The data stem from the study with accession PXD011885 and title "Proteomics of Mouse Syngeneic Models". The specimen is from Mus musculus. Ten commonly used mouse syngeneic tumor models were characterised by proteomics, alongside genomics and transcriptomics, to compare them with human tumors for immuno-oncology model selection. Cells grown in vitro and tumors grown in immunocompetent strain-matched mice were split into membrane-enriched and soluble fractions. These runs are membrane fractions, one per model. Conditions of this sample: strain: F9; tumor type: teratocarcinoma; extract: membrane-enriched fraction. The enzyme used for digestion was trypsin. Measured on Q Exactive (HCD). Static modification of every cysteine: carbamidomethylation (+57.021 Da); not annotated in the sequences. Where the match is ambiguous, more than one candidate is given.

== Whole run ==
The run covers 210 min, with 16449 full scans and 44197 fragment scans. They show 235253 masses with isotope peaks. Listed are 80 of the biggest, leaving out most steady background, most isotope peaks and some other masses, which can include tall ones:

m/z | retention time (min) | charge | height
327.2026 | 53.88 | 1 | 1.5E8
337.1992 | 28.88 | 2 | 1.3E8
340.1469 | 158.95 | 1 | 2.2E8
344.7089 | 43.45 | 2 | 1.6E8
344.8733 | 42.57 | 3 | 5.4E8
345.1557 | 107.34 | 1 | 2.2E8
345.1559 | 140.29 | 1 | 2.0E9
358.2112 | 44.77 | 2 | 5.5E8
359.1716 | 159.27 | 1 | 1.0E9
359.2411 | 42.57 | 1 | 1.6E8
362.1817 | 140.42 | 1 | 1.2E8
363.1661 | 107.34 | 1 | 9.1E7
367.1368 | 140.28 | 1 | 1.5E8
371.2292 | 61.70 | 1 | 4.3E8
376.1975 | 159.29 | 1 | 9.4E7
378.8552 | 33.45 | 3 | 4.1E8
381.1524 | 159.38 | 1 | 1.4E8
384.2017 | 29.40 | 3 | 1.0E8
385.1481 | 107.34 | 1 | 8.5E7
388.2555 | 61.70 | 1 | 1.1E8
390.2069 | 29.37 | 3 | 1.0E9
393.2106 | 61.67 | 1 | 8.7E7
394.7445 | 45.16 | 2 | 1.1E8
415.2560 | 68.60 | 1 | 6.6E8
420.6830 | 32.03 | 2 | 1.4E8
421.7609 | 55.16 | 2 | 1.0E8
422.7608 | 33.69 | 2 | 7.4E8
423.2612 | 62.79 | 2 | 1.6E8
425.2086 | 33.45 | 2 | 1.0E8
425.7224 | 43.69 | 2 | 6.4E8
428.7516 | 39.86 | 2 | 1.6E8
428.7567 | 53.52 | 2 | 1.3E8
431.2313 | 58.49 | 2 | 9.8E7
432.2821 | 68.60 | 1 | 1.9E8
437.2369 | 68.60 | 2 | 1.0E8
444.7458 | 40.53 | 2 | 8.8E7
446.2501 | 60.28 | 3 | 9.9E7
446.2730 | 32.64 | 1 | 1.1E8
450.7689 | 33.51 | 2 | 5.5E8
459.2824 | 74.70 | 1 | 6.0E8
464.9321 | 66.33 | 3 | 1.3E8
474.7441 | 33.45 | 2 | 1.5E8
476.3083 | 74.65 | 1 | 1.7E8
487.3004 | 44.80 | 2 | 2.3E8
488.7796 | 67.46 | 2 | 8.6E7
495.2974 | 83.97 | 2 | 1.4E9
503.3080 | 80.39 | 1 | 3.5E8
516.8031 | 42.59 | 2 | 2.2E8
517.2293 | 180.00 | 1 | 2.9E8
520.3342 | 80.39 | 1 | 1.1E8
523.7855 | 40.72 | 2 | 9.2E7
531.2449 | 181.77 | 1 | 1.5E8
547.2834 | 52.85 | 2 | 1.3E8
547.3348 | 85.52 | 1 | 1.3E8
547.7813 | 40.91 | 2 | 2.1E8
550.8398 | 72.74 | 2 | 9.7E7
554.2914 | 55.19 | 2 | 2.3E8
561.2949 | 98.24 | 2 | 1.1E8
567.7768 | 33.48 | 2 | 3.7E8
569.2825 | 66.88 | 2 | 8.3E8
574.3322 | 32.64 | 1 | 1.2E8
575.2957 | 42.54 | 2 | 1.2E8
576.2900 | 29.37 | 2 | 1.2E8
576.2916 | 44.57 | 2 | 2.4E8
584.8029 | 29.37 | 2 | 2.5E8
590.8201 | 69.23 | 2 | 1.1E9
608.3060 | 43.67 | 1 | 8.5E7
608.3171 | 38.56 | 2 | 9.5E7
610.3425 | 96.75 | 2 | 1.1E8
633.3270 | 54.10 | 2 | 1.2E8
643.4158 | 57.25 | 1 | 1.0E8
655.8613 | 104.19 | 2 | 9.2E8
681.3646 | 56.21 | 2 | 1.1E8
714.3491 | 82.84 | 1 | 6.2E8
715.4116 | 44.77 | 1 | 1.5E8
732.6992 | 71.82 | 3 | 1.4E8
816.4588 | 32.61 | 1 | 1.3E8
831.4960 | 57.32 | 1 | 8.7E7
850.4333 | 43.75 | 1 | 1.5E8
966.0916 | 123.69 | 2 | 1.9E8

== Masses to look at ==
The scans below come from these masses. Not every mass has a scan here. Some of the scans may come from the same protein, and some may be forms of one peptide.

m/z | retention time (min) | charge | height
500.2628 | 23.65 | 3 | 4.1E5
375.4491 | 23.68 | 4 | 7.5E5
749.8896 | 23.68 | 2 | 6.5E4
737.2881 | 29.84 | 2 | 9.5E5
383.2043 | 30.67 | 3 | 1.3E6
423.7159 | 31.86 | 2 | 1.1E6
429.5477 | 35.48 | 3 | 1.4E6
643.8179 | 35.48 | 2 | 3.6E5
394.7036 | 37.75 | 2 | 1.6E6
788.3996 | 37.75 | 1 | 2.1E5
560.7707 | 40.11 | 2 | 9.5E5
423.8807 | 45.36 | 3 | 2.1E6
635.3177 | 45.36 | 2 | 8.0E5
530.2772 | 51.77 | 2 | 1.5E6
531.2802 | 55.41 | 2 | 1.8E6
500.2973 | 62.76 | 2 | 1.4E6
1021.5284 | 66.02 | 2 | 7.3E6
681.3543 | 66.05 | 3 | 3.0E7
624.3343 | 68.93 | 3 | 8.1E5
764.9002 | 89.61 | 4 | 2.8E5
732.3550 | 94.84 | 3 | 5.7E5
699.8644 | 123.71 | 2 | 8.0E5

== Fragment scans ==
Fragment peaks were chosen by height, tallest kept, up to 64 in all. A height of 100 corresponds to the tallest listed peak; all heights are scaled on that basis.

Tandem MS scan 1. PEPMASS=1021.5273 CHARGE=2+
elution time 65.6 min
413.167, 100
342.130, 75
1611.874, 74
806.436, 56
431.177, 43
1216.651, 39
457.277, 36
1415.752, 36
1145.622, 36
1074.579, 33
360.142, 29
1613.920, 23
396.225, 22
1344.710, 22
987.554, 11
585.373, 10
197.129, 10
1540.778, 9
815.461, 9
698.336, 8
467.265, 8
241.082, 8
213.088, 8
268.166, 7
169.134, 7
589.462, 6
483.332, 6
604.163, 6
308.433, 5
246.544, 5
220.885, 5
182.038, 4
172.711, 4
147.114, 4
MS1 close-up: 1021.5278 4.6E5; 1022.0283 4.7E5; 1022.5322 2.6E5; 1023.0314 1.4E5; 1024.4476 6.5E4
Top hit: [Acetyl]-SETAPVAQAASTATEKPAAAK (prob. 99%)
Protein: Histone H1.1 (H1-1, P43275)
Peak identities:
413.167, 100 b4-H2O
342.130, 75 b3-H2O
1611.874, 74 y17
806.436, 56 y17²⁺
431.177, 43 b4
1216.651, 39 y13
457.277, 36 y5
1415.752, 36 y15
1145.622, 36 y12
1074.579, 33 y11
360.142, 29 b3
1613.920, 23 unassigned
396.225, 22 internal-PVAQ
1344.710, 22 y14
987.554, 11 y10
585.373, 10 y6
197.129, 10 internal-PV
1540.778, 9 unassigned
815.461, 9 y8
698.336, 8 b7
467.265, 8 internal-PVAQA
241.082, 8 b2-H2O
213.088, 8 unassigned
268.166, 7 internal-APV
169.134, 7 internal-PV-CO
589.462, 6 unassigned
483.332, 6 unassigned
604.163, 6 unassigned
308.433, 5 unassigned
246.544, 5 unassigned
220.885, 5 unassigned
182.038, 4 unassigned
172.711, 4 unassigned
147.114, 4 y1

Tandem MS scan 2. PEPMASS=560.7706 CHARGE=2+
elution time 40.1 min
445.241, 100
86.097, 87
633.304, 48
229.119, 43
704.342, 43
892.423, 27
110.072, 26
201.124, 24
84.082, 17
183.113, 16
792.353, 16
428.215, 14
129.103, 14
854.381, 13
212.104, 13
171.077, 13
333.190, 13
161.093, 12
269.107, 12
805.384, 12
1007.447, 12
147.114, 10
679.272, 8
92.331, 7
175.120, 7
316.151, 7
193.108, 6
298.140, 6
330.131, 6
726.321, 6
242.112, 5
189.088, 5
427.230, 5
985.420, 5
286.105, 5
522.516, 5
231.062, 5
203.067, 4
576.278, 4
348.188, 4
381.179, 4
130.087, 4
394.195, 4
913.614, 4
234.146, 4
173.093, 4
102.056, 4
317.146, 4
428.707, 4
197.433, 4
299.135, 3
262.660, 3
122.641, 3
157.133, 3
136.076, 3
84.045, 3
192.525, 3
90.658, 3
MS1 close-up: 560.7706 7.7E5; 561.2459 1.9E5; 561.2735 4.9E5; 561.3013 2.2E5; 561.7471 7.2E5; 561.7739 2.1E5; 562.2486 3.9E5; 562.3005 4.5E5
Top hit: LDSTAGMPNSK (prob. 99%)
Protein: Proliferation marker protein Ki-67 (Mki67, E9PVX6)
Peak identities:
445.241, 100 y4
86.097, 87 immonium L/I
633.304, 48 y6
229.119, 43 b2
704.342, 43 y7
892.423, 27 y9
110.072, 26 unassigned
201.124, 24 a2
84.082, 17 immonium K-NH3
183.113, 16 unassigned
792.353, 16 unassigned
428.215, 14 y4-NH3
129.103, 14 y1-H2O
854.381, 13 unassigned
212.104, 13 internal-PN
171.077, 13 internal-ST-H2O
333.190, 13 unassigned
161.093, 12 internal-ST-CO
269.107, 12 unassigned
805.384, 12 y8
1007.447, 12 y10
147.114, 10 y1
679.272, 8 unassigned
92.331, 7 unassigned
175.120, 7 unassigned
316.151, 7 b3
193.108, 6 unassigned
298.140, 6 b3-H2O
330.131, 6 unassigned
726.321, 6 unassigned
242.112, 5 unassigned
189.088, 5 internal-ST
427.230, 5 y4-H2O
985.420, 5 unassigned
286.105, 5 unassigned
522.516, 5 unassigned
231.062, 5 unassigned
203.067, 4 internal-DS
576.278, 4 y5
348.188, 4 y3
381.179, 4 unassigned
130.087, 4 y1-NH3
394.195, 4 y8-H2O²⁺
913.614, 4 unassigned
234.146, 4 y2
173.093, 4 internal-TA
102.056, 4 unassigned
317.146, 4 internal-STAG
428.707, 4 unassigned
197.433, 4 unassigned
299.135, 3 internal-PNS
262.660, 3 unassigned
122.641, 3 unassigned
157.133, 3 unassigned
136.076, 3 unassigned
84.045, 3 unassigned
192.525, 3 unassigned
90.658, 3 unassigned

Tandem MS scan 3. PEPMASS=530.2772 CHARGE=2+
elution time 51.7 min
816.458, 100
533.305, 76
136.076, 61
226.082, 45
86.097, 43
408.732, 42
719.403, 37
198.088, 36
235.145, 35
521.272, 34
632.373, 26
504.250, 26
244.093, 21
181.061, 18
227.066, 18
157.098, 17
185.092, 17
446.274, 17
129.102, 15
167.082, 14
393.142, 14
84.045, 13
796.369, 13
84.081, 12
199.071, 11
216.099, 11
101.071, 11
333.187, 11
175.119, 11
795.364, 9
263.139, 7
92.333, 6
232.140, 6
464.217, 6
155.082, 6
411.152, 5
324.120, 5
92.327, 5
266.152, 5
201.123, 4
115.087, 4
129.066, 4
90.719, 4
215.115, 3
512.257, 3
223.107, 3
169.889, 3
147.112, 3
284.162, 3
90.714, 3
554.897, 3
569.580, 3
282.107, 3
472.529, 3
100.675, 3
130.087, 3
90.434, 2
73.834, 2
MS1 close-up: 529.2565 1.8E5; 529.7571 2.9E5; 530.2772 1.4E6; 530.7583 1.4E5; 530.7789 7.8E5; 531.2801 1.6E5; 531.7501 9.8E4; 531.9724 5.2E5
Top hit: QDPSVSLTGR (prob. 99%)
Protein: Proliferation marker protein Ki-67 (Mki67, E9PVX6)
Peak identities:
816.458, 100 y8
533.305, 76 y5
136.076, 61 unassigned
226.082, 45 b2-H2O
86.097, 43 immonium L/I
408.732, 42 y8²⁺
719.403, 37 y7
198.088, 36 unassigned
235.145, 35 unassigned
521.272, 34 prec-H2O²⁺
632.373, 26 y6
504.250, 26 unassigned
244.093, 21 b2
181.061, 18 unassigned
227.066, 18 b2-NH3
157.098, 17 internal-PS-CO
185.092, 17 internal-PS
446.274, 17 y4
129.102, 15 unassigned
167.082, 14 internal-PS-H2O
393.142, 14 unassigned
84.045, 13 immonium Q-NH3
796.369, 13 unassigned
84.081, 12 unassigned
199.071, 11 unassigned
216.099, 11 a2
101.071, 11 a1
333.187, 11 y3
175.119, 11 y1
795.364, 9 unassigned
263.139, 7 unassigned
92.333, 6 unassigned
232.140, 6 y2
464.217, 6 unassigned
155.082, 6 unassigned
411.152, 5 b4-NH3
324.120, 5 b3-NH3
92.327, 5 unassigned
266.152, 5 internal-PSV-H2O
201.123, 4 internal-SL
115.087, 4 unassigned
129.066, 4 unassigned
90.719, 4 unassigned
215.115, 3 y2-NH3
512.257, 3 unassigned
223.107, 3 unassigned
169.889, 3 unassigned
147.112, 3 unassigned
284.162, 3 internal-PSV
90.714, 3 unassigned
554.897, 3 unassigned
569.580, 3 unassigned
282.107, 3 unassigned
472.529, 3 unassigned
100.675, 3 unassigned
130.087, 3 unassigned
90.434, 2 unassigned
73.834, 2 unassigned

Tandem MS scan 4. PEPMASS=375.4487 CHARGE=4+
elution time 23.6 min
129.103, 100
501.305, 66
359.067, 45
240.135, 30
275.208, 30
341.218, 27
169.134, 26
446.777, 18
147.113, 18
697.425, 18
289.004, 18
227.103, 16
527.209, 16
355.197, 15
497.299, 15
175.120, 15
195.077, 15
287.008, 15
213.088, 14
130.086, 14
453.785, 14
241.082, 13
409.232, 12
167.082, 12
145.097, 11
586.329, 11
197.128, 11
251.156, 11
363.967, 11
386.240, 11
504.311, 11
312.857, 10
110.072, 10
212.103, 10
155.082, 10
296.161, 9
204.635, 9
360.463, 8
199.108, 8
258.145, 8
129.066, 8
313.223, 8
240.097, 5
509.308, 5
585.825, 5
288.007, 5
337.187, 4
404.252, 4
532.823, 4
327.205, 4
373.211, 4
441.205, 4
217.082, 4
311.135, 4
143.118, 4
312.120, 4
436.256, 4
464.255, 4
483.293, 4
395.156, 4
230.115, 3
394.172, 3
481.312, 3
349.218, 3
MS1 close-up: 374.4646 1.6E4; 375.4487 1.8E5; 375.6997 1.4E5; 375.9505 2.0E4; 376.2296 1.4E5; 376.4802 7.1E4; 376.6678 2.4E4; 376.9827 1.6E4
Top hit: QEATDEKPVPEKK (prob. 90%)
Protein: Proliferation marker protein Ki-67 (Mki67, E9PVX6)
Peak identities:
129.103, 100 y1-H2O
501.305, 66 y4
359.067, 45 unassigned
240.135, 30 unassigned
275.208, 30 y2
341.218, 27 unassigned
169.134, 26 unassigned
446.777, 18 unassigned
147.113, 18 y1
697.425, 18 y6
289.004, 18 unassigned
227.103, 16 unassigned
527.209, 16 b5-H2O
355.197, 15 internal-EKP
497.299, 15 unassigned
175.120, 15 unassigned
195.077, 15 unassigned
287.008, 15 unassigned
213.088, 14 unassigned
130.086, 14 y1-NH3
453.785, 14 unassigned
241.082, 13 b2-NH3
409.232, 12 unassigned
167.082, 12 unassigned
145.097, 11 unassigned
586.329, 11 unassigned
197.128, 11 unassigned
251.156, 11 y4²⁺
363.967, 11 unassigned
386.240, 11 y3-H2O
504.311, 11 unassigned
312.857, 10 unassigned
110.072, 10 unassigned
212.103, 10 unassigned
155.082, 10 unassigned
296.161, 9 unassigned
204.635, 9 unassigned
360.463, 8 unassigned
199.108, 8 unassigned
258.145, 8 unassigned
129.066, 8 unassigned
313.223, 8 unassigned
240.097, 5 b2-H2O
509.308, 5 unassigned
585.825, 5 y10²⁺
288.007, 5 unassigned
337.187, 4 internal-EKP-H2O
404.252, 4 y3
532.823, 4 unassigned
327.205, 4 unassigned
373.211, 4 unassigned
441.205, 4 b8-H2O²⁺
217.082, 4 unassigned
311.135, 4 b3-H2O
143.118, 4 unassigned
312.120, 4 b3-NH3
436.256, 4 unassigned
464.255, 4 unassigned
483.293, 4 y4-H2O
395.156, 4 unassigned
230.115, 3 a2
394.172, 3 unassigned
481.312, 3 unassigned
349.218, 3 y6²⁺

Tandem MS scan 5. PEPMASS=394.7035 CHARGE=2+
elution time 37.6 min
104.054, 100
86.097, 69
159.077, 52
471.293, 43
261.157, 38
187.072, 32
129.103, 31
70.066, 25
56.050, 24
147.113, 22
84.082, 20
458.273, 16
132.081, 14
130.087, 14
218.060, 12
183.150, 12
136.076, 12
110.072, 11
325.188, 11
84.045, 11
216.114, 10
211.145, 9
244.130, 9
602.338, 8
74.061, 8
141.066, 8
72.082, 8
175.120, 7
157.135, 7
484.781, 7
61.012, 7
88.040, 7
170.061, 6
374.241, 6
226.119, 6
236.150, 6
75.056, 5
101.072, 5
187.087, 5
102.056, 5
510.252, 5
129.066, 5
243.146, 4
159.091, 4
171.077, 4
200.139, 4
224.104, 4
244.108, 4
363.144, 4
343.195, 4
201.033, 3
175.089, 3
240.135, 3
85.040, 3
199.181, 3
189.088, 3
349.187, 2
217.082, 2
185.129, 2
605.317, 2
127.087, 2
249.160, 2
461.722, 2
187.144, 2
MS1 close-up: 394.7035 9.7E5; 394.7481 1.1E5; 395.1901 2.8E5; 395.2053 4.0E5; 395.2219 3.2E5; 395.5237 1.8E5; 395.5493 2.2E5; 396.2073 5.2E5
Top hit: DAMPINK (prob. 99%)
Protein: ATP-dependent zinc metalloprotease YME1L1 (Yme1l1, O88967)
Peak identities:
104.054, 100 immonium M
86.097, 69 immonium L/I
159.077, 52 a2
471.293, 43 y4
261.157, 38 y2
187.072, 32 b2
129.103, 31 y1-H2O
70.066, 25 immonium P
56.050, 24 unassigned
147.113, 22 y1
84.082, 20 immonium K-NH3
458.273, 16 unassigned
132.081, 14 unassigned
130.087, 14 y1-NH3
218.060, 12 unassigned
183.150, 12 internal-PI-CO
136.076, 12 unassigned
110.072, 11 unassigned
325.188, 11 internal-PIN
84.045, 11 unassigned
216.114, 10 unassigned
211.145, 9 internal-PI
244.130, 9 y2-NH3
602.338, 8 y5
74.061, 8 unassigned
141.066, 8 unassigned
72.082, 8 unassigned
175.120, 7 unassigned
157.135, 7 unassigned
484.781, 7 unassigned
61.012, 7 unassigned
88.040, 7 a1
170.061, 6 unassigned
374.241, 6 y3
226.119, 6 unassigned
236.150, 6 y4²⁺
75.056, 5 unassigned
101.072, 5 unassigned
187.087, 5 unassigned
102.056, 5 unassigned
510.252, 5 unassigned
129.066, 5 unassigned
243.146, 4 y2-H2O
159.091, 4 unassigned
171.077, 4 unassigned
200.139, 4 unassigned
224.104, 4 unassigned
244.108, 4 unassigned
363.144, 4 unassigned
343.195, 4 unassigned
201.033, 3 unassigned
175.089, 3 unassigned
240.135, 3 unassigned
85.040, 3 unassigned
199.181, 3 unassigned
189.088, 3 unassigned
349.187, 2 unassigned
217.082, 2 unassigned
185.129, 2 unassigned
605.317, 2 unassigned
127.087, 2 unassigned
249.160, 2 unassigned
461.722, 2 unassigned
187.144, 2 unassigned

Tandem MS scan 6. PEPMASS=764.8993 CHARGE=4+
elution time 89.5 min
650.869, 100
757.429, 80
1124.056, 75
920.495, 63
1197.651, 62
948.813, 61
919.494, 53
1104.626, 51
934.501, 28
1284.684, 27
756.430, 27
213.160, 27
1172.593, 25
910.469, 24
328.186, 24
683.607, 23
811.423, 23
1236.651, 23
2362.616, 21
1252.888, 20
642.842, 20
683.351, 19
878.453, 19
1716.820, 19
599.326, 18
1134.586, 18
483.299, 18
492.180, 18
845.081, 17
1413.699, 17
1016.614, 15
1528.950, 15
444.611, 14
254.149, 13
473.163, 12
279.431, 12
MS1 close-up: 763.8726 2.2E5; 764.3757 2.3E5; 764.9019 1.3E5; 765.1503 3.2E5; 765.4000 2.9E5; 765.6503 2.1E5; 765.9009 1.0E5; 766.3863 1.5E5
Top hit: VIDPVTGKPCAGTAYLESPLSEPREELK (prob. 90%)
Protein: Small ribosomal subunit protein uS17m (Mrps17, Q9CQE3)
Peak identities:
650.869, 100 unassigned
757.429, 80 unassigned
1124.056, 75 y20²⁺
920.495, 63 unassigned
1197.651, 62 y10
948.813, 61 y26³⁺
919.494, 53 unassigned
1104.626, 51 unassigned
934.501, 28 unassigned
1284.684, 27 y11
756.430, 27 unassigned
213.160, 27 b2
1172.593, 25 unassigned
910.469, 24 y25³⁺
328.186, 24 b3
683.607, 23 unassigned
811.423, 23 y22³⁺
1236.651, 23 unassigned
2362.616, 21 unassigned
1252.888, 20 unassigned
642.842, 20 y11²⁺
683.351, 19 unassigned
878.453, 19 unassigned
1716.820, 19 unassigned
599.326, 18 y10²⁺
1134.586, 18 b22-H2O²⁺
483.299, 18 unassigned
492.180, 18 unassigned
845.081, 17 y23³⁺
1413.699, 17 unassigned
1016.614, 15 unassigned
1528.950, 15 unassigned
444.611, 14 unassigned
254.149, 13 unassigned
473.163, 12 unassigned
279.431, 12 unassigned

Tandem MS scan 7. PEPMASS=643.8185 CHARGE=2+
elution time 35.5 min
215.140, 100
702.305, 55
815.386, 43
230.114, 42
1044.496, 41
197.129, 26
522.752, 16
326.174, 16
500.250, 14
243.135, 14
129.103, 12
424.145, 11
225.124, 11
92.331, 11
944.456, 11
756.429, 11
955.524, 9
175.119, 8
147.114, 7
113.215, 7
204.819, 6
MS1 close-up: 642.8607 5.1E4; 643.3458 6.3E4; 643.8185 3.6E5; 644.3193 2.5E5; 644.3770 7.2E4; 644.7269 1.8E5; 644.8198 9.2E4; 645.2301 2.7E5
Top hit: EITQISDHSEK (prob. 99%)
Protein: Proliferation marker protein Ki-67 (Mki67, E9PVX6)
Peak identities:
215.140, 100 a2
702.305, 55 y6
815.386, 43 y7
230.114, 42 internal-TQ
1044.496, 41 y9
197.129, 26 unassigned
522.752, 16 y9²⁺
326.174, 16 b3-H2O
500.250, 14 y4
243.135, 14 b2
129.103, 12 y1-H2O
424.145, 11 unassigned
225.124, 11 b2-H2O
92.331, 11 unassigned
944.456, 11 unassigned
756.429, 11 unassigned
955.524, 9 unassigned
175.119, 8 unassigned
147.114, 7 y1
113.215, 7 unassigned
204.819, 6 unassigned

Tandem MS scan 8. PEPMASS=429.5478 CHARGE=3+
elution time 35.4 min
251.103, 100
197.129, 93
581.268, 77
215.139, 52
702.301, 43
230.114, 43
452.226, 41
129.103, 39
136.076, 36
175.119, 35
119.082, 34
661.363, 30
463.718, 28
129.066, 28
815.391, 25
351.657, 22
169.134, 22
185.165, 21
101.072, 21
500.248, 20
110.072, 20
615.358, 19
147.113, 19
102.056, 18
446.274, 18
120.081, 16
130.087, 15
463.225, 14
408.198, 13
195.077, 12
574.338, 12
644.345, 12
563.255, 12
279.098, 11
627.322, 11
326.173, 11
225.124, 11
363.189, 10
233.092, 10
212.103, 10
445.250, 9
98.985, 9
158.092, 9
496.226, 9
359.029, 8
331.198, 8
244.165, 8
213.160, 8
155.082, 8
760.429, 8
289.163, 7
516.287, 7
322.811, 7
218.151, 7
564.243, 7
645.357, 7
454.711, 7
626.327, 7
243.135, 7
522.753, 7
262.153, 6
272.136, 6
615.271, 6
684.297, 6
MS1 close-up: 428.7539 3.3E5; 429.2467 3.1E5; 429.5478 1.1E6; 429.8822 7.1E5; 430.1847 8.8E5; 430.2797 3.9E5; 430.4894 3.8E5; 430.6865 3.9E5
Same neutral mass as scan 7, in a different charge state and at about the same time. Shared peaks include that scan's b2, y1, y4, y6, y7 and y9²⁺.
Top hit: EITQISDHSEK (prob. 99%)
Protein: Proliferation marker protein Ki-67 (Mki67, E9PVX6)
Peak identities:
251.103, 100 unassigned
197.129, 93 unassigned
581.268, 77 unassigned
215.139, 52 a2
702.301, 43 y6
230.114, 43 unassigned
452.226, 41 unassigned
129.103, 39 y1-H2O
136.076, 36 unassigned
175.119, 35 unassigned
119.082, 34 unassigned
661.363, 30 unassigned
463.718, 28 y8-NH3²⁺
129.066, 28 unassigned
815.391, 25 y7
351.657, 22 y6²⁺
169.134, 22 unassigned
185.165, 21 unassigned
101.072, 21 immonium Q
500.248, 20 y4
110.072, 20 immonium H
615.358, 19 unassigned
147.113, 19 y1
102.056, 18 a1
446.274, 18 unassigned
120.081, 16 unassigned
130.087, 15 y1-NH3
463.225, 14 y8-H2O²⁺
408.198, 13 y7²⁺
195.077, 12 unassigned
574.338, 12 unassigned
644.345, 12 unassigned
563.255, 12 unassigned
279.098, 11 unassigned
627.322, 11 unassigned
326.173, 11 b3-H2O
225.124, 11 b2-H2O
363.189, 10 y3
233.092, 10 unassigned
212.103, 10 unassigned
445.250, 9 unassigned
98.985, 9 unassigned
158.092, 9 unassigned
496.226, 9 unassigned
359.029, 8 unassigned
331.198, 8 unassigned
244.165, 8 unassigned
213.160, 8 unassigned
155.082, 8 unassigned
760.429, 8 unassigned
289.163, 7 unassigned
516.287, 7 unassigned
322.811, 7 unassigned
218.151, 7 unassigned
564.243, 7 unassigned
645.357, 7 unassigned
454.711, 7 unassigned
626.327, 7 unassigned
243.135, 7 b2
522.753, 7 y9²⁺
262.153, 6 unassigned
272.136, 6 unassigned
615.271, 6 y5
684.297, 6 y6-H2O

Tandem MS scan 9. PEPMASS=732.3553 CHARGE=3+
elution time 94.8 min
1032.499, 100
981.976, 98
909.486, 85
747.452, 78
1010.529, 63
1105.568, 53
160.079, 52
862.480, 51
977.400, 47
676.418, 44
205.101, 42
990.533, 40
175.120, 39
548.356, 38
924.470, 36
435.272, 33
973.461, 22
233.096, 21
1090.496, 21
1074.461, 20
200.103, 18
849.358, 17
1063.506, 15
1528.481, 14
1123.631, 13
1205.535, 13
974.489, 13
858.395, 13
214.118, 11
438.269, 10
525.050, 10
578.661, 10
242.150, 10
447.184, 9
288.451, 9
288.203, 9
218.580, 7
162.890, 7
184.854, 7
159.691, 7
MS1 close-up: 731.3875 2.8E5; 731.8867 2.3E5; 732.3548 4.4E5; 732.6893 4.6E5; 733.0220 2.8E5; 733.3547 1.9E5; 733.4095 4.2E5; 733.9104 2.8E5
Top hit: MTDTERDQIDQDAQIFIR (prob. 99%)
Protein: Syntaxin-18 (Stx18, Q8VDS8)
Peak identities:
1032.499, 100 y17²⁺
981.976, 98 y16²⁺
909.486, 85 unassigned
747.452, 78 y6
1010.529, 63 unassigned
1105.568, 53 y9
160.079, 52 unassigned
862.480, 51 y7
977.400, 47 b8
676.418, 44 y5
205.101, 42 a2
990.533, 40 y8
175.120, 39 y1
548.356, 38 y4
924.470, 36 y15²⁺
435.272, 33 y3
973.461, 22 y16-NH3²⁺
233.096, 21 b2
1090.496, 21 b9
1074.461, 20 unassigned
200.103, 18 internal-AQ
849.358, 17 unassigned
1063.506, 15 unassigned
1528.481, 14 unassigned
1123.631, 13 unassigned
1205.535, 13 unassigned
974.489, 13 unassigned
858.395, 13 unassigned
214.118, 11 unassigned
438.269, 10 unassigned
525.050, 10 unassigned
578.661, 10 unassigned
242.150, 10 internal-QI
447.184, 9 unassigned
288.451, 9 unassigned
288.203, 9 y2
218.580, 7 unassigned
162.890, 7 unassigned
184.854, 7 unassigned
159.691, 7 unassigned

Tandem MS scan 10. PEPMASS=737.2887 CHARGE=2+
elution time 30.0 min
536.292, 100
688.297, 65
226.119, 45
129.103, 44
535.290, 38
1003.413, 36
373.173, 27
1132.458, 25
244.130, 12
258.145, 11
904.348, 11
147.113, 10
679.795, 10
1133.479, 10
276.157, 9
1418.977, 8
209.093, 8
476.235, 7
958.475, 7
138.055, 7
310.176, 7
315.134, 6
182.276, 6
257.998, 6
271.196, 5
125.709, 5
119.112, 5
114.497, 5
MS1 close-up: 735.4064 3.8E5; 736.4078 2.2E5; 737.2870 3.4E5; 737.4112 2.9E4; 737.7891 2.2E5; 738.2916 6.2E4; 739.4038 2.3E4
Top hit: no confident match

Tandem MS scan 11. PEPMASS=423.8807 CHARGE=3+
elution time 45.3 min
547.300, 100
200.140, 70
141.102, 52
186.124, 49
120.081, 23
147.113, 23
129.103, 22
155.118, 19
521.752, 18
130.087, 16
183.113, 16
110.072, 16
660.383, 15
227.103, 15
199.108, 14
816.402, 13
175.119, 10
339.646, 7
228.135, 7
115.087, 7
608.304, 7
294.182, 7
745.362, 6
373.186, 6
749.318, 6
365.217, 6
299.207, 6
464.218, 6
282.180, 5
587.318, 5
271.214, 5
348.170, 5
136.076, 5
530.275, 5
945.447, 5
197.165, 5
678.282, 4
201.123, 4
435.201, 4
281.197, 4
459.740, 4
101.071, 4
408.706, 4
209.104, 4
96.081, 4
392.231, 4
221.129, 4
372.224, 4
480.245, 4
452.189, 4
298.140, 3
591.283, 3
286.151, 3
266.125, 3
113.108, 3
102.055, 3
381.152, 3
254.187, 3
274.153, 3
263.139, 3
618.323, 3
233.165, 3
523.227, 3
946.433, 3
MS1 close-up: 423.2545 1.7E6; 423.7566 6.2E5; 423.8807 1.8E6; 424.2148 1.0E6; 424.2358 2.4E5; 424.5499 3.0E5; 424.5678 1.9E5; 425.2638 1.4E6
Top hit: NIPEAHQDAFK (prob. 99%)
Protein: ATP-dependent zinc metalloprotease YME1L1 (Yme1l1, O88967)
Peak identities:
547.300, 100 unassigned
200.140, 70 a2
141.102, 52 unassigned
186.124, 49 unassigned
120.081, 23 immonium F
147.113, 23 y1
129.103, 22 y1-H2O
155.118, 19 unassigned
521.752, 18 y9²⁺
130.087, 16 y1-NH3
183.113, 16 y3²⁺
110.072, 16 immonium H
660.383, 15 unassigned
227.103, 15 unassigned
199.108, 14 unassigned
816.402, 13 y7
175.119, 10 unassigned
339.646, 7 unassigned
228.135, 7 b2
115.087, 7 unassigned
608.304, 7 y5
294.182, 7 y2
745.362, 6 y6
373.186, 6 y6²⁺
749.318, 6 unassigned
365.217, 6 y3
299.207, 6 unassigned
464.218, 6 y8-H2O²⁺
282.180, 5 unassigned
587.318, 5 unassigned
271.214, 5 unassigned
348.170, 5 y9³⁺
136.076, 5 unassigned
530.275, 5 unassigned
945.447, 5 y8
197.165, 5 unassigned
678.282, 4 internal-PEAHQD
201.123, 4 unassigned
435.201, 4 internal-PEAH
281.197, 4 unassigned
459.740, 4 unassigned
101.071, 4 immonium Q
408.706, 4 y7²⁺
209.104, 4 unassigned
96.081, 4 unassigned
392.231, 4 unassigned
221.129, 4 unassigned
372.224, 4 unassigned
480.245, 4 y4
452.189, 4 internal-AHQD
298.140, 3 internal-PEA
591.283, 3 y5-NH3
286.151, 3 unassigned
266.125, 3 unassigned
113.108, 3 unassigned
102.055, 3 immonium E
381.152, 3 internal-HQD
254.187, 3 unassigned
274.153, 3 unassigned
263.139, 3 unassigned
618.323, 3 unassigned
233.165, 3 unassigned
523.227, 3 unassigned
946.433, 3 unassigned

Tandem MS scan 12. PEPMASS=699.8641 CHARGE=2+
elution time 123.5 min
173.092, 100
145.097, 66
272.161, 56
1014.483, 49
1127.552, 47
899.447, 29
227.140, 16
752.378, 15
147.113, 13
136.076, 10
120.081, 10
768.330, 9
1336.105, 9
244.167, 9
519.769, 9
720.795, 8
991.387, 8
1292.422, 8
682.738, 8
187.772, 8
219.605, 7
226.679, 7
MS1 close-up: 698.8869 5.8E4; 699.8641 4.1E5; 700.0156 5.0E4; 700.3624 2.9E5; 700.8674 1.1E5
Top hit: TAVLDFVDDYLK (prob. 99%)
Protein: Syntaxin-18 (Stx18, Q8VDS8)
Peak identities:
173.092, 100 b2
145.097, 66 a2
272.161, 56 b3
1014.483, 49 y8
1127.552, 47 y9
899.447, 29 y7
227.140, 16 unassigned
752.378, 15 y6
147.113, 13 y1
136.076, 10 immonium Y
120.081, 10 immonium F
768.330, 9 unassigned
1336.105, 9 unassigned
244.167, 9 a3
519.769, 9 unassigned
720.795, 8 unassigned
991.387, 8 unassigned
1292.422, 8 unassigned
682.738, 8 unassigned
187.772, 8 unassigned
219.605, 7 unassigned
226.679, 7 unassigned

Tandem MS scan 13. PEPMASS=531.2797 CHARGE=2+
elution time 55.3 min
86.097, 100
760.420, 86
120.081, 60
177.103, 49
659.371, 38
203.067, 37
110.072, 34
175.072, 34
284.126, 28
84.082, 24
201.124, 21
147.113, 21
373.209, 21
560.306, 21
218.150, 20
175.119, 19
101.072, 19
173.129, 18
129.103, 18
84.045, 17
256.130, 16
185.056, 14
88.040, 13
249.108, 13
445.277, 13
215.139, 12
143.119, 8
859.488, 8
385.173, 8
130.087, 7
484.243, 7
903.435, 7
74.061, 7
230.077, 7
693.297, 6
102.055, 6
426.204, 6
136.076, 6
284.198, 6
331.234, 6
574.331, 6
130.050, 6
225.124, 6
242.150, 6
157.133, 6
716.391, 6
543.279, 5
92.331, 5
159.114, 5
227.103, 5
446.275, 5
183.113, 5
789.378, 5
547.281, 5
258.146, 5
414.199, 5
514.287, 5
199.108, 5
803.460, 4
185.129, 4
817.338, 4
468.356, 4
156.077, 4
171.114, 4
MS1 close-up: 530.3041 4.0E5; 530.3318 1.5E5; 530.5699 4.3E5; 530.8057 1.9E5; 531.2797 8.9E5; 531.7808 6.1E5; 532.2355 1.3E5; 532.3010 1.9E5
Top hit: DSVTVDNLAK (prob. 99%)
Protein: Proliferation marker protein Ki-67 (Mki67, E9PVX6)
Peak identities:
86.097, 100 immonium L/I
760.420, 86 y7
120.081, 60 unassigned
177.103, 49 unassigned
659.371, 38 y6
203.067, 37 b2
110.072, 34 unassigned
175.072, 34 a2
284.126, 28 b3-H2O
84.082, 24 immonium K-NH3
201.124, 21 y2-NH3
147.113, 21 y1
373.209, 21 unassigned
560.306, 21 y5
218.150, 20 y2
175.119, 19 unassigned
101.072, 19 unassigned
173.129, 18 unassigned
129.103, 18 y1-H2O
84.045, 17 unassigned
256.130, 16 unassigned
185.056, 14 b2-H2O
88.040, 13 a1
249.108, 13 unassigned
445.277, 13 y4
215.139, 12 unassigned
143.119, 8 unassigned
859.488, 8 y8
385.173, 8 b4-H2O
130.087, 7 y1-NH3
484.243, 7 b5-H2O
903.435, 7 unassigned
74.061, 7 immonium T
230.077, 7 internal-DN
693.297, 6 unassigned
102.055, 6 unassigned
426.204, 6 unassigned
136.076, 6 unassigned
284.198, 6 unassigned
331.234, 6 y3
574.331, 6 unassigned
130.050, 6 unassigned
225.124, 6 unassigned
242.150, 6 unassigned
157.133, 6 internal-LA-CO
716.391, 6 unassigned
543.279, 5 y5-NH3
92.331, 5 unassigned
159.114, 5 unassigned
227.103, 5 unassigned
446.275, 5 unassigned
183.113, 5 unassigned
789.378, 5 unassigned
547.281, 5 unassigned
258.146, 5 unassigned
414.199, 5 internal-DNLA
514.287, 5 unassigned
199.108, 5 unassigned
803.460, 4 unassigned
185.129, 4 internal-LA
817.338, 4 unassigned
468.356, 4 unassigned
156.077, 4 unassigned
171.114, 4 unassigned

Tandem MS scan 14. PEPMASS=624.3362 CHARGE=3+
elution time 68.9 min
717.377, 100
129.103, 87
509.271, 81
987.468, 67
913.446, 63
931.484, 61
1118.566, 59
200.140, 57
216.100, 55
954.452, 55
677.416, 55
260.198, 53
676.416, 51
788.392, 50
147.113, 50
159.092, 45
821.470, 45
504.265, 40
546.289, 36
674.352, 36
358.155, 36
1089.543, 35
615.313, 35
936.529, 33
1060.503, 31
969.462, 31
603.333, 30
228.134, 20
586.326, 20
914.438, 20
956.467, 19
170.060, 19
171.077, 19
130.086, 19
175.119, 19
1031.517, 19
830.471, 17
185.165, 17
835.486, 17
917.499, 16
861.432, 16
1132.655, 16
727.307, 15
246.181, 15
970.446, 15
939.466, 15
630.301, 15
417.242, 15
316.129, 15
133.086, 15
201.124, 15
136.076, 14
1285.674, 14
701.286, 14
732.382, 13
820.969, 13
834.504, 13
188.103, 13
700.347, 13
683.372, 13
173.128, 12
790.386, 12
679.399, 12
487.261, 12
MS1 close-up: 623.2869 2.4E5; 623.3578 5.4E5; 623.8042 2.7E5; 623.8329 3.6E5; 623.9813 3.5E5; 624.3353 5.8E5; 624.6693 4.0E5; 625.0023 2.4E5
Top hit: NTLKEPVGDSINVEEVK (prob. 99%)
Protein: Proliferation marker protein Ki-67 (Mki67, E9PVX6)
Peak identities:
717.377, 100 y6
129.103, 87 y1-H2O
509.271, 81 unassigned
987.468, 67 unassigned
913.446, 63 unassigned
931.484, 61 unassigned
1118.566, 59 unassigned
200.140, 57 unassigned
216.100, 55 b2
954.452, 55 unassigned
677.416, 55 unassigned
260.198, 53 unassigned
676.416, 51 unassigned
788.392, 50 unassigned
147.113, 50 y1
159.092, 45 unassigned
821.470, 45 unassigned
504.265, 40 y4
546.289, 36 unassigned
674.352, 36 unassigned
358.155, 36 unassigned
1089.543, 35 y10
615.313, 35 unassigned
936.529, 33 unassigned
1060.503, 31 unassigned
969.462, 31 unassigned
603.333, 30 y5
228.134, 20 unassigned
586.326, 20 b5
914.438, 20 unassigned
956.467, 19 unassigned
170.060, 19 unassigned
171.077, 19 unassigned
130.086, 19 y1-NH3
175.119, 19 unassigned
1031.517, 19 unassigned
830.471, 17 y7
185.165, 17 unassigned
835.486, 17 unassigned
917.499, 16 y8
861.432, 16 unassigned
1132.655, 16 unassigned
727.307, 15 unassigned
246.181, 15 y2
970.446, 15 unassigned
939.466, 15 unassigned
630.301, 15 unassigned
417.242, 15 unassigned
316.129, 15 unassigned
133.086, 15 unassigned
201.124, 15 unassigned
136.076, 14 unassigned
1285.674, 14 y12
701.286, 14 unassigned
732.382, 13 unassigned
820.969, 13 unassigned
834.504, 13 unassigned
188.103, 13 a2
700.347, 13 y6-NH3
683.372, 13 b6
173.128, 12 unassigned
790.386, 12 unassigned
679.399, 12 unassigned
487.261, 12 unassigned
Another precursor seems to contribute: IVYGHLDDPANQEIER, charge 3, m/z 623.65; its peaks: 175.119 y1; 546.289 y4; 674.352 y5; 788.392 y6; 913.446 b8

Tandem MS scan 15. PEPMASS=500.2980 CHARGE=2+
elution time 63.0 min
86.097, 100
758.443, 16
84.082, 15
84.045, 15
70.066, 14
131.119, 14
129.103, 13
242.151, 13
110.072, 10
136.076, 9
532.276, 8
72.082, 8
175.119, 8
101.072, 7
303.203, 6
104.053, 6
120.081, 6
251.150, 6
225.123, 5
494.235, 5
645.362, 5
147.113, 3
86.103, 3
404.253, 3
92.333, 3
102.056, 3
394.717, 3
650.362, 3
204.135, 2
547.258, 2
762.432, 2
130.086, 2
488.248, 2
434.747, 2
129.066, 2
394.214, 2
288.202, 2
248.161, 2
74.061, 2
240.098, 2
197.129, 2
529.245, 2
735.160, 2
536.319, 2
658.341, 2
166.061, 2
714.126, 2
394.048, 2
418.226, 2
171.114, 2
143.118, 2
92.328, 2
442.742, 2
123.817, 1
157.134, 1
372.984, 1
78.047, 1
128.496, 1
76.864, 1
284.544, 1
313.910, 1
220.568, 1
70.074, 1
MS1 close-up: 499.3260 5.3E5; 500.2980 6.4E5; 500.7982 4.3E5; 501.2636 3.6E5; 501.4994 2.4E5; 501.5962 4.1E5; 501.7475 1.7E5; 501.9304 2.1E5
Top hit: IQLINDGVK (prob. 99%)
Protein: Proliferation marker protein Ki-67 (Mki67, E9PVX6)
Peak identities:
86.097, 100 immonium L/I
758.443, 16 y7
84.082, 15 immonium K-NH3
84.045, 15 immonium Q-NH3
70.066, 14 unassigned
131.119, 14 unassigned
129.103, 13 y1-H2O
242.151, 13 b2
110.072, 10 unassigned
136.076, 9 unassigned
532.276, 8 y5
72.082, 8 immonium V
175.119, 8 unassigned
101.072, 7 immonium Q
303.203, 6 y3
104.053, 6 unassigned
120.081, 6 unassigned
251.150, 6 unassigned
225.123, 5 b2-NH3
494.235, 5 unassigned
645.362, 5 y6
147.113, 3 y1
86.103, 3 unassigned
404.253, 3 unassigned
92.333, 3 unassigned
102.056, 3 unassigned
394.717, 3 unassigned
650.362, 3 unassigned
204.135, 2 unassigned
547.258, 2 unassigned
762.432, 2 unassigned
130.086, 2 y1-NH3
488.248, 2 unassigned
434.747, 2 y8-H2O²⁺
129.066, 2 unassigned
394.214, 2 unassigned
288.202, 2 unassigned
248.161, 2 unassigned
74.061, 2 unassigned
240.098, 2 unassigned
197.129, 2 unassigned
529.245, 2 unassigned
735.160, 2 unassigned
536.319, 2 unassigned
658.341, 2 unassigned
166.061, 2 unassigned
714.126, 2 unassigned
394.048, 2 unassigned
418.226, 2 y4
171.114, 2 unassigned
143.118, 2 unassigned
92.328, 2 unassigned
442.742, 2 unassigned
123.817, 1 unassigned
157.134, 1 unassigned
372.984, 1 unassigned
78.047, 1 unassigned
128.496, 1 unassigned
76.864, 1 unassigned
284.544, 1 unassigned
313.910, 1 unassigned
220.568, 1 unassigned
70.074, 1 unassigned

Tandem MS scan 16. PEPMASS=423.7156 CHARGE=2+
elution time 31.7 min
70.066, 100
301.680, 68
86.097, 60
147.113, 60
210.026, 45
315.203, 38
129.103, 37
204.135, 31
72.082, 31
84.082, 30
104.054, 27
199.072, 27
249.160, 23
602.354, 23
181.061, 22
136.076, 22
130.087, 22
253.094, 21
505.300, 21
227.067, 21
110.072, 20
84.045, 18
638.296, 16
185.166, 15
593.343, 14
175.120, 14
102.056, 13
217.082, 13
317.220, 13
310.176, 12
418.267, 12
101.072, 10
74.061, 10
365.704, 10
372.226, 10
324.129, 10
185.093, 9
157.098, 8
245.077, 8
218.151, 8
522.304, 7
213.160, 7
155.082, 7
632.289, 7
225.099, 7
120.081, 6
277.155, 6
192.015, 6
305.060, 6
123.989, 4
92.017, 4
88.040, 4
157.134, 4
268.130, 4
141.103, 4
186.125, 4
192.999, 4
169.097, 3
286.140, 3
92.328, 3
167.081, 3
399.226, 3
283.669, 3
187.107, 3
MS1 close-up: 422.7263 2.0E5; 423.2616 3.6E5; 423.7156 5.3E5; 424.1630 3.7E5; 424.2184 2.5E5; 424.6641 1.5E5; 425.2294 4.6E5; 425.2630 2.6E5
Top hit: EDPSTLGK (prob. 99%)
Protein: Proliferation marker protein Ki-67 (Mki67, E9PVX6)
Peak identities:
70.066, 100 immonium P
301.680, 68 y6²⁺
86.097, 60 immonium L/I
147.113, 60 y1
210.026, 45 unassigned
315.203, 38 unassigned
129.103, 37 y1-H2O
204.135, 31 y2
72.082, 31 unassigned
84.082, 30 immonium K-NH3
104.054, 27 unassigned
199.072, 27 unassigned
249.160, 23 unassigned
602.354, 23 y6
181.061, 22 unassigned
136.076, 22 unassigned
130.087, 22 y1-NH3
253.094, 21 unassigned
505.300, 21 y5
227.067, 21 b2-H2O
110.072, 20 unassigned
84.045, 18 immonium E-H2O
638.296, 16 unassigned
185.166, 15 unassigned
593.343, 14 unassigned
175.120, 14 unassigned
102.056, 13 a1
217.082, 13 a2
317.220, 13 y3
310.176, 12 unassigned
418.267, 12 y4
101.072, 10 unassigned
74.061, 10 immonium T
365.704, 10 unassigned
372.226, 10 unassigned
324.129, 10 unassigned
185.093, 9 internal-PS
157.098, 8 internal-PS-CO
245.077, 8 b2
218.151, 8 unassigned
522.304, 7 unassigned
213.160, 7 unassigned
155.082, 7 unassigned
632.289, 7 unassigned
225.099, 7 unassigned
120.081, 6 unassigned
277.155, 6 unassigned
192.015, 6 unassigned
305.060, 6 unassigned
123.989, 4 unassigned
92.017, 4 unassigned
88.040, 4 immonium D
157.134, 4 unassigned
268.130, 4 internal-PST-H2O
141.103, 4 unassigned
186.125, 4 y2-H2O
192.999, 4 unassigned
169.097, 3 unassigned
286.140, 3 internal-PST
92.328, 3 unassigned
167.081, 3 internal-PS-H2O
399.226, 3 internal-PSTL
283.669, 3 unassigned
187.107, 3 y2-NH3

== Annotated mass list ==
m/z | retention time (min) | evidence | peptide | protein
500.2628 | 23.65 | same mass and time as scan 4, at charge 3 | QEATDEKPVPEKK | Mki67
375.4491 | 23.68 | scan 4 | QEATDEKPVPEKK | Mki67
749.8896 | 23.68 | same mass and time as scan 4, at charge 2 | QEATDEKPVPEKK | Mki67
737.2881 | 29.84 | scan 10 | unknown | -
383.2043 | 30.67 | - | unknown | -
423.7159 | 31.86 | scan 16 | EDPSTLGK | Mki67
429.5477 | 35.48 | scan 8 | EITQISDHSEK | Mki67
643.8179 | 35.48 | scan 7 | EITQISDHSEK | Mki67
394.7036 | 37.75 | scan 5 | DAMPINK | Yme1l1
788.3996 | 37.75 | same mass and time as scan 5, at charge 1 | DAMPINK | Yme1l1
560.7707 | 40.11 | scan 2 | LDSTAGMPNSK | Mki67
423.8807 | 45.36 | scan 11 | NIPEAHQDAFK | Yme1l1
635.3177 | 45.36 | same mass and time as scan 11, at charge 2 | NIPEAHQDAFK | Yme1l1
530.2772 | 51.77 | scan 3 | QDPSVSLTGR | Mki67
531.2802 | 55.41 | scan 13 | DSVTVDNLAK | Mki67
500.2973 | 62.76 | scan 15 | IQLINDGVK | Mki67
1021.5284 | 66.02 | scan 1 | [Acetyl]-SETAPVAQAASTATEKPAAAK | H1-1
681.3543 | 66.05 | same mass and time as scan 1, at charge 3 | [Acetyl]-SETAPVAQAASTATEKPAAAK | H1-1
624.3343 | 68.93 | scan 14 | NTLKEPVGDSINVEEVK | Mki67
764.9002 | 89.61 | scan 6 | VIDPVTGKPCAGTAYLESPLSEPREELK | Mrps17
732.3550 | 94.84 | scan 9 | MTDTERDQIDQDAQIFIR | Stx18
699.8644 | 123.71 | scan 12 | TAVLDFVDDYLK | Stx18

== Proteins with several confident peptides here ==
- Scans 2, 3, 4, 7, 8, 13, 14, 15 and 16: 8 peptides of Proliferation marker protein Ki-67 (Mki67, E9PVX6). These scans cover residues 1533-1543, 2209-2216, 2411-2420, 2608-2617, 2667-2675, 2691-2707, 2866-2876 and 2958-2970 of its 3177 residues.
- Scans 5 and 11: 2 peptides of ATP-dependent zinc metalloprotease YME1L1 (Yme1l1, O88967). These scans cover residues 201-211 and 554-560 of its 715 residues.
- Scans 9 and 12: 2 peptides of Syntaxin-18 (Stx18, Q8VDS8). These scans cover residues 88-105 and 132-143 of its 334 residues.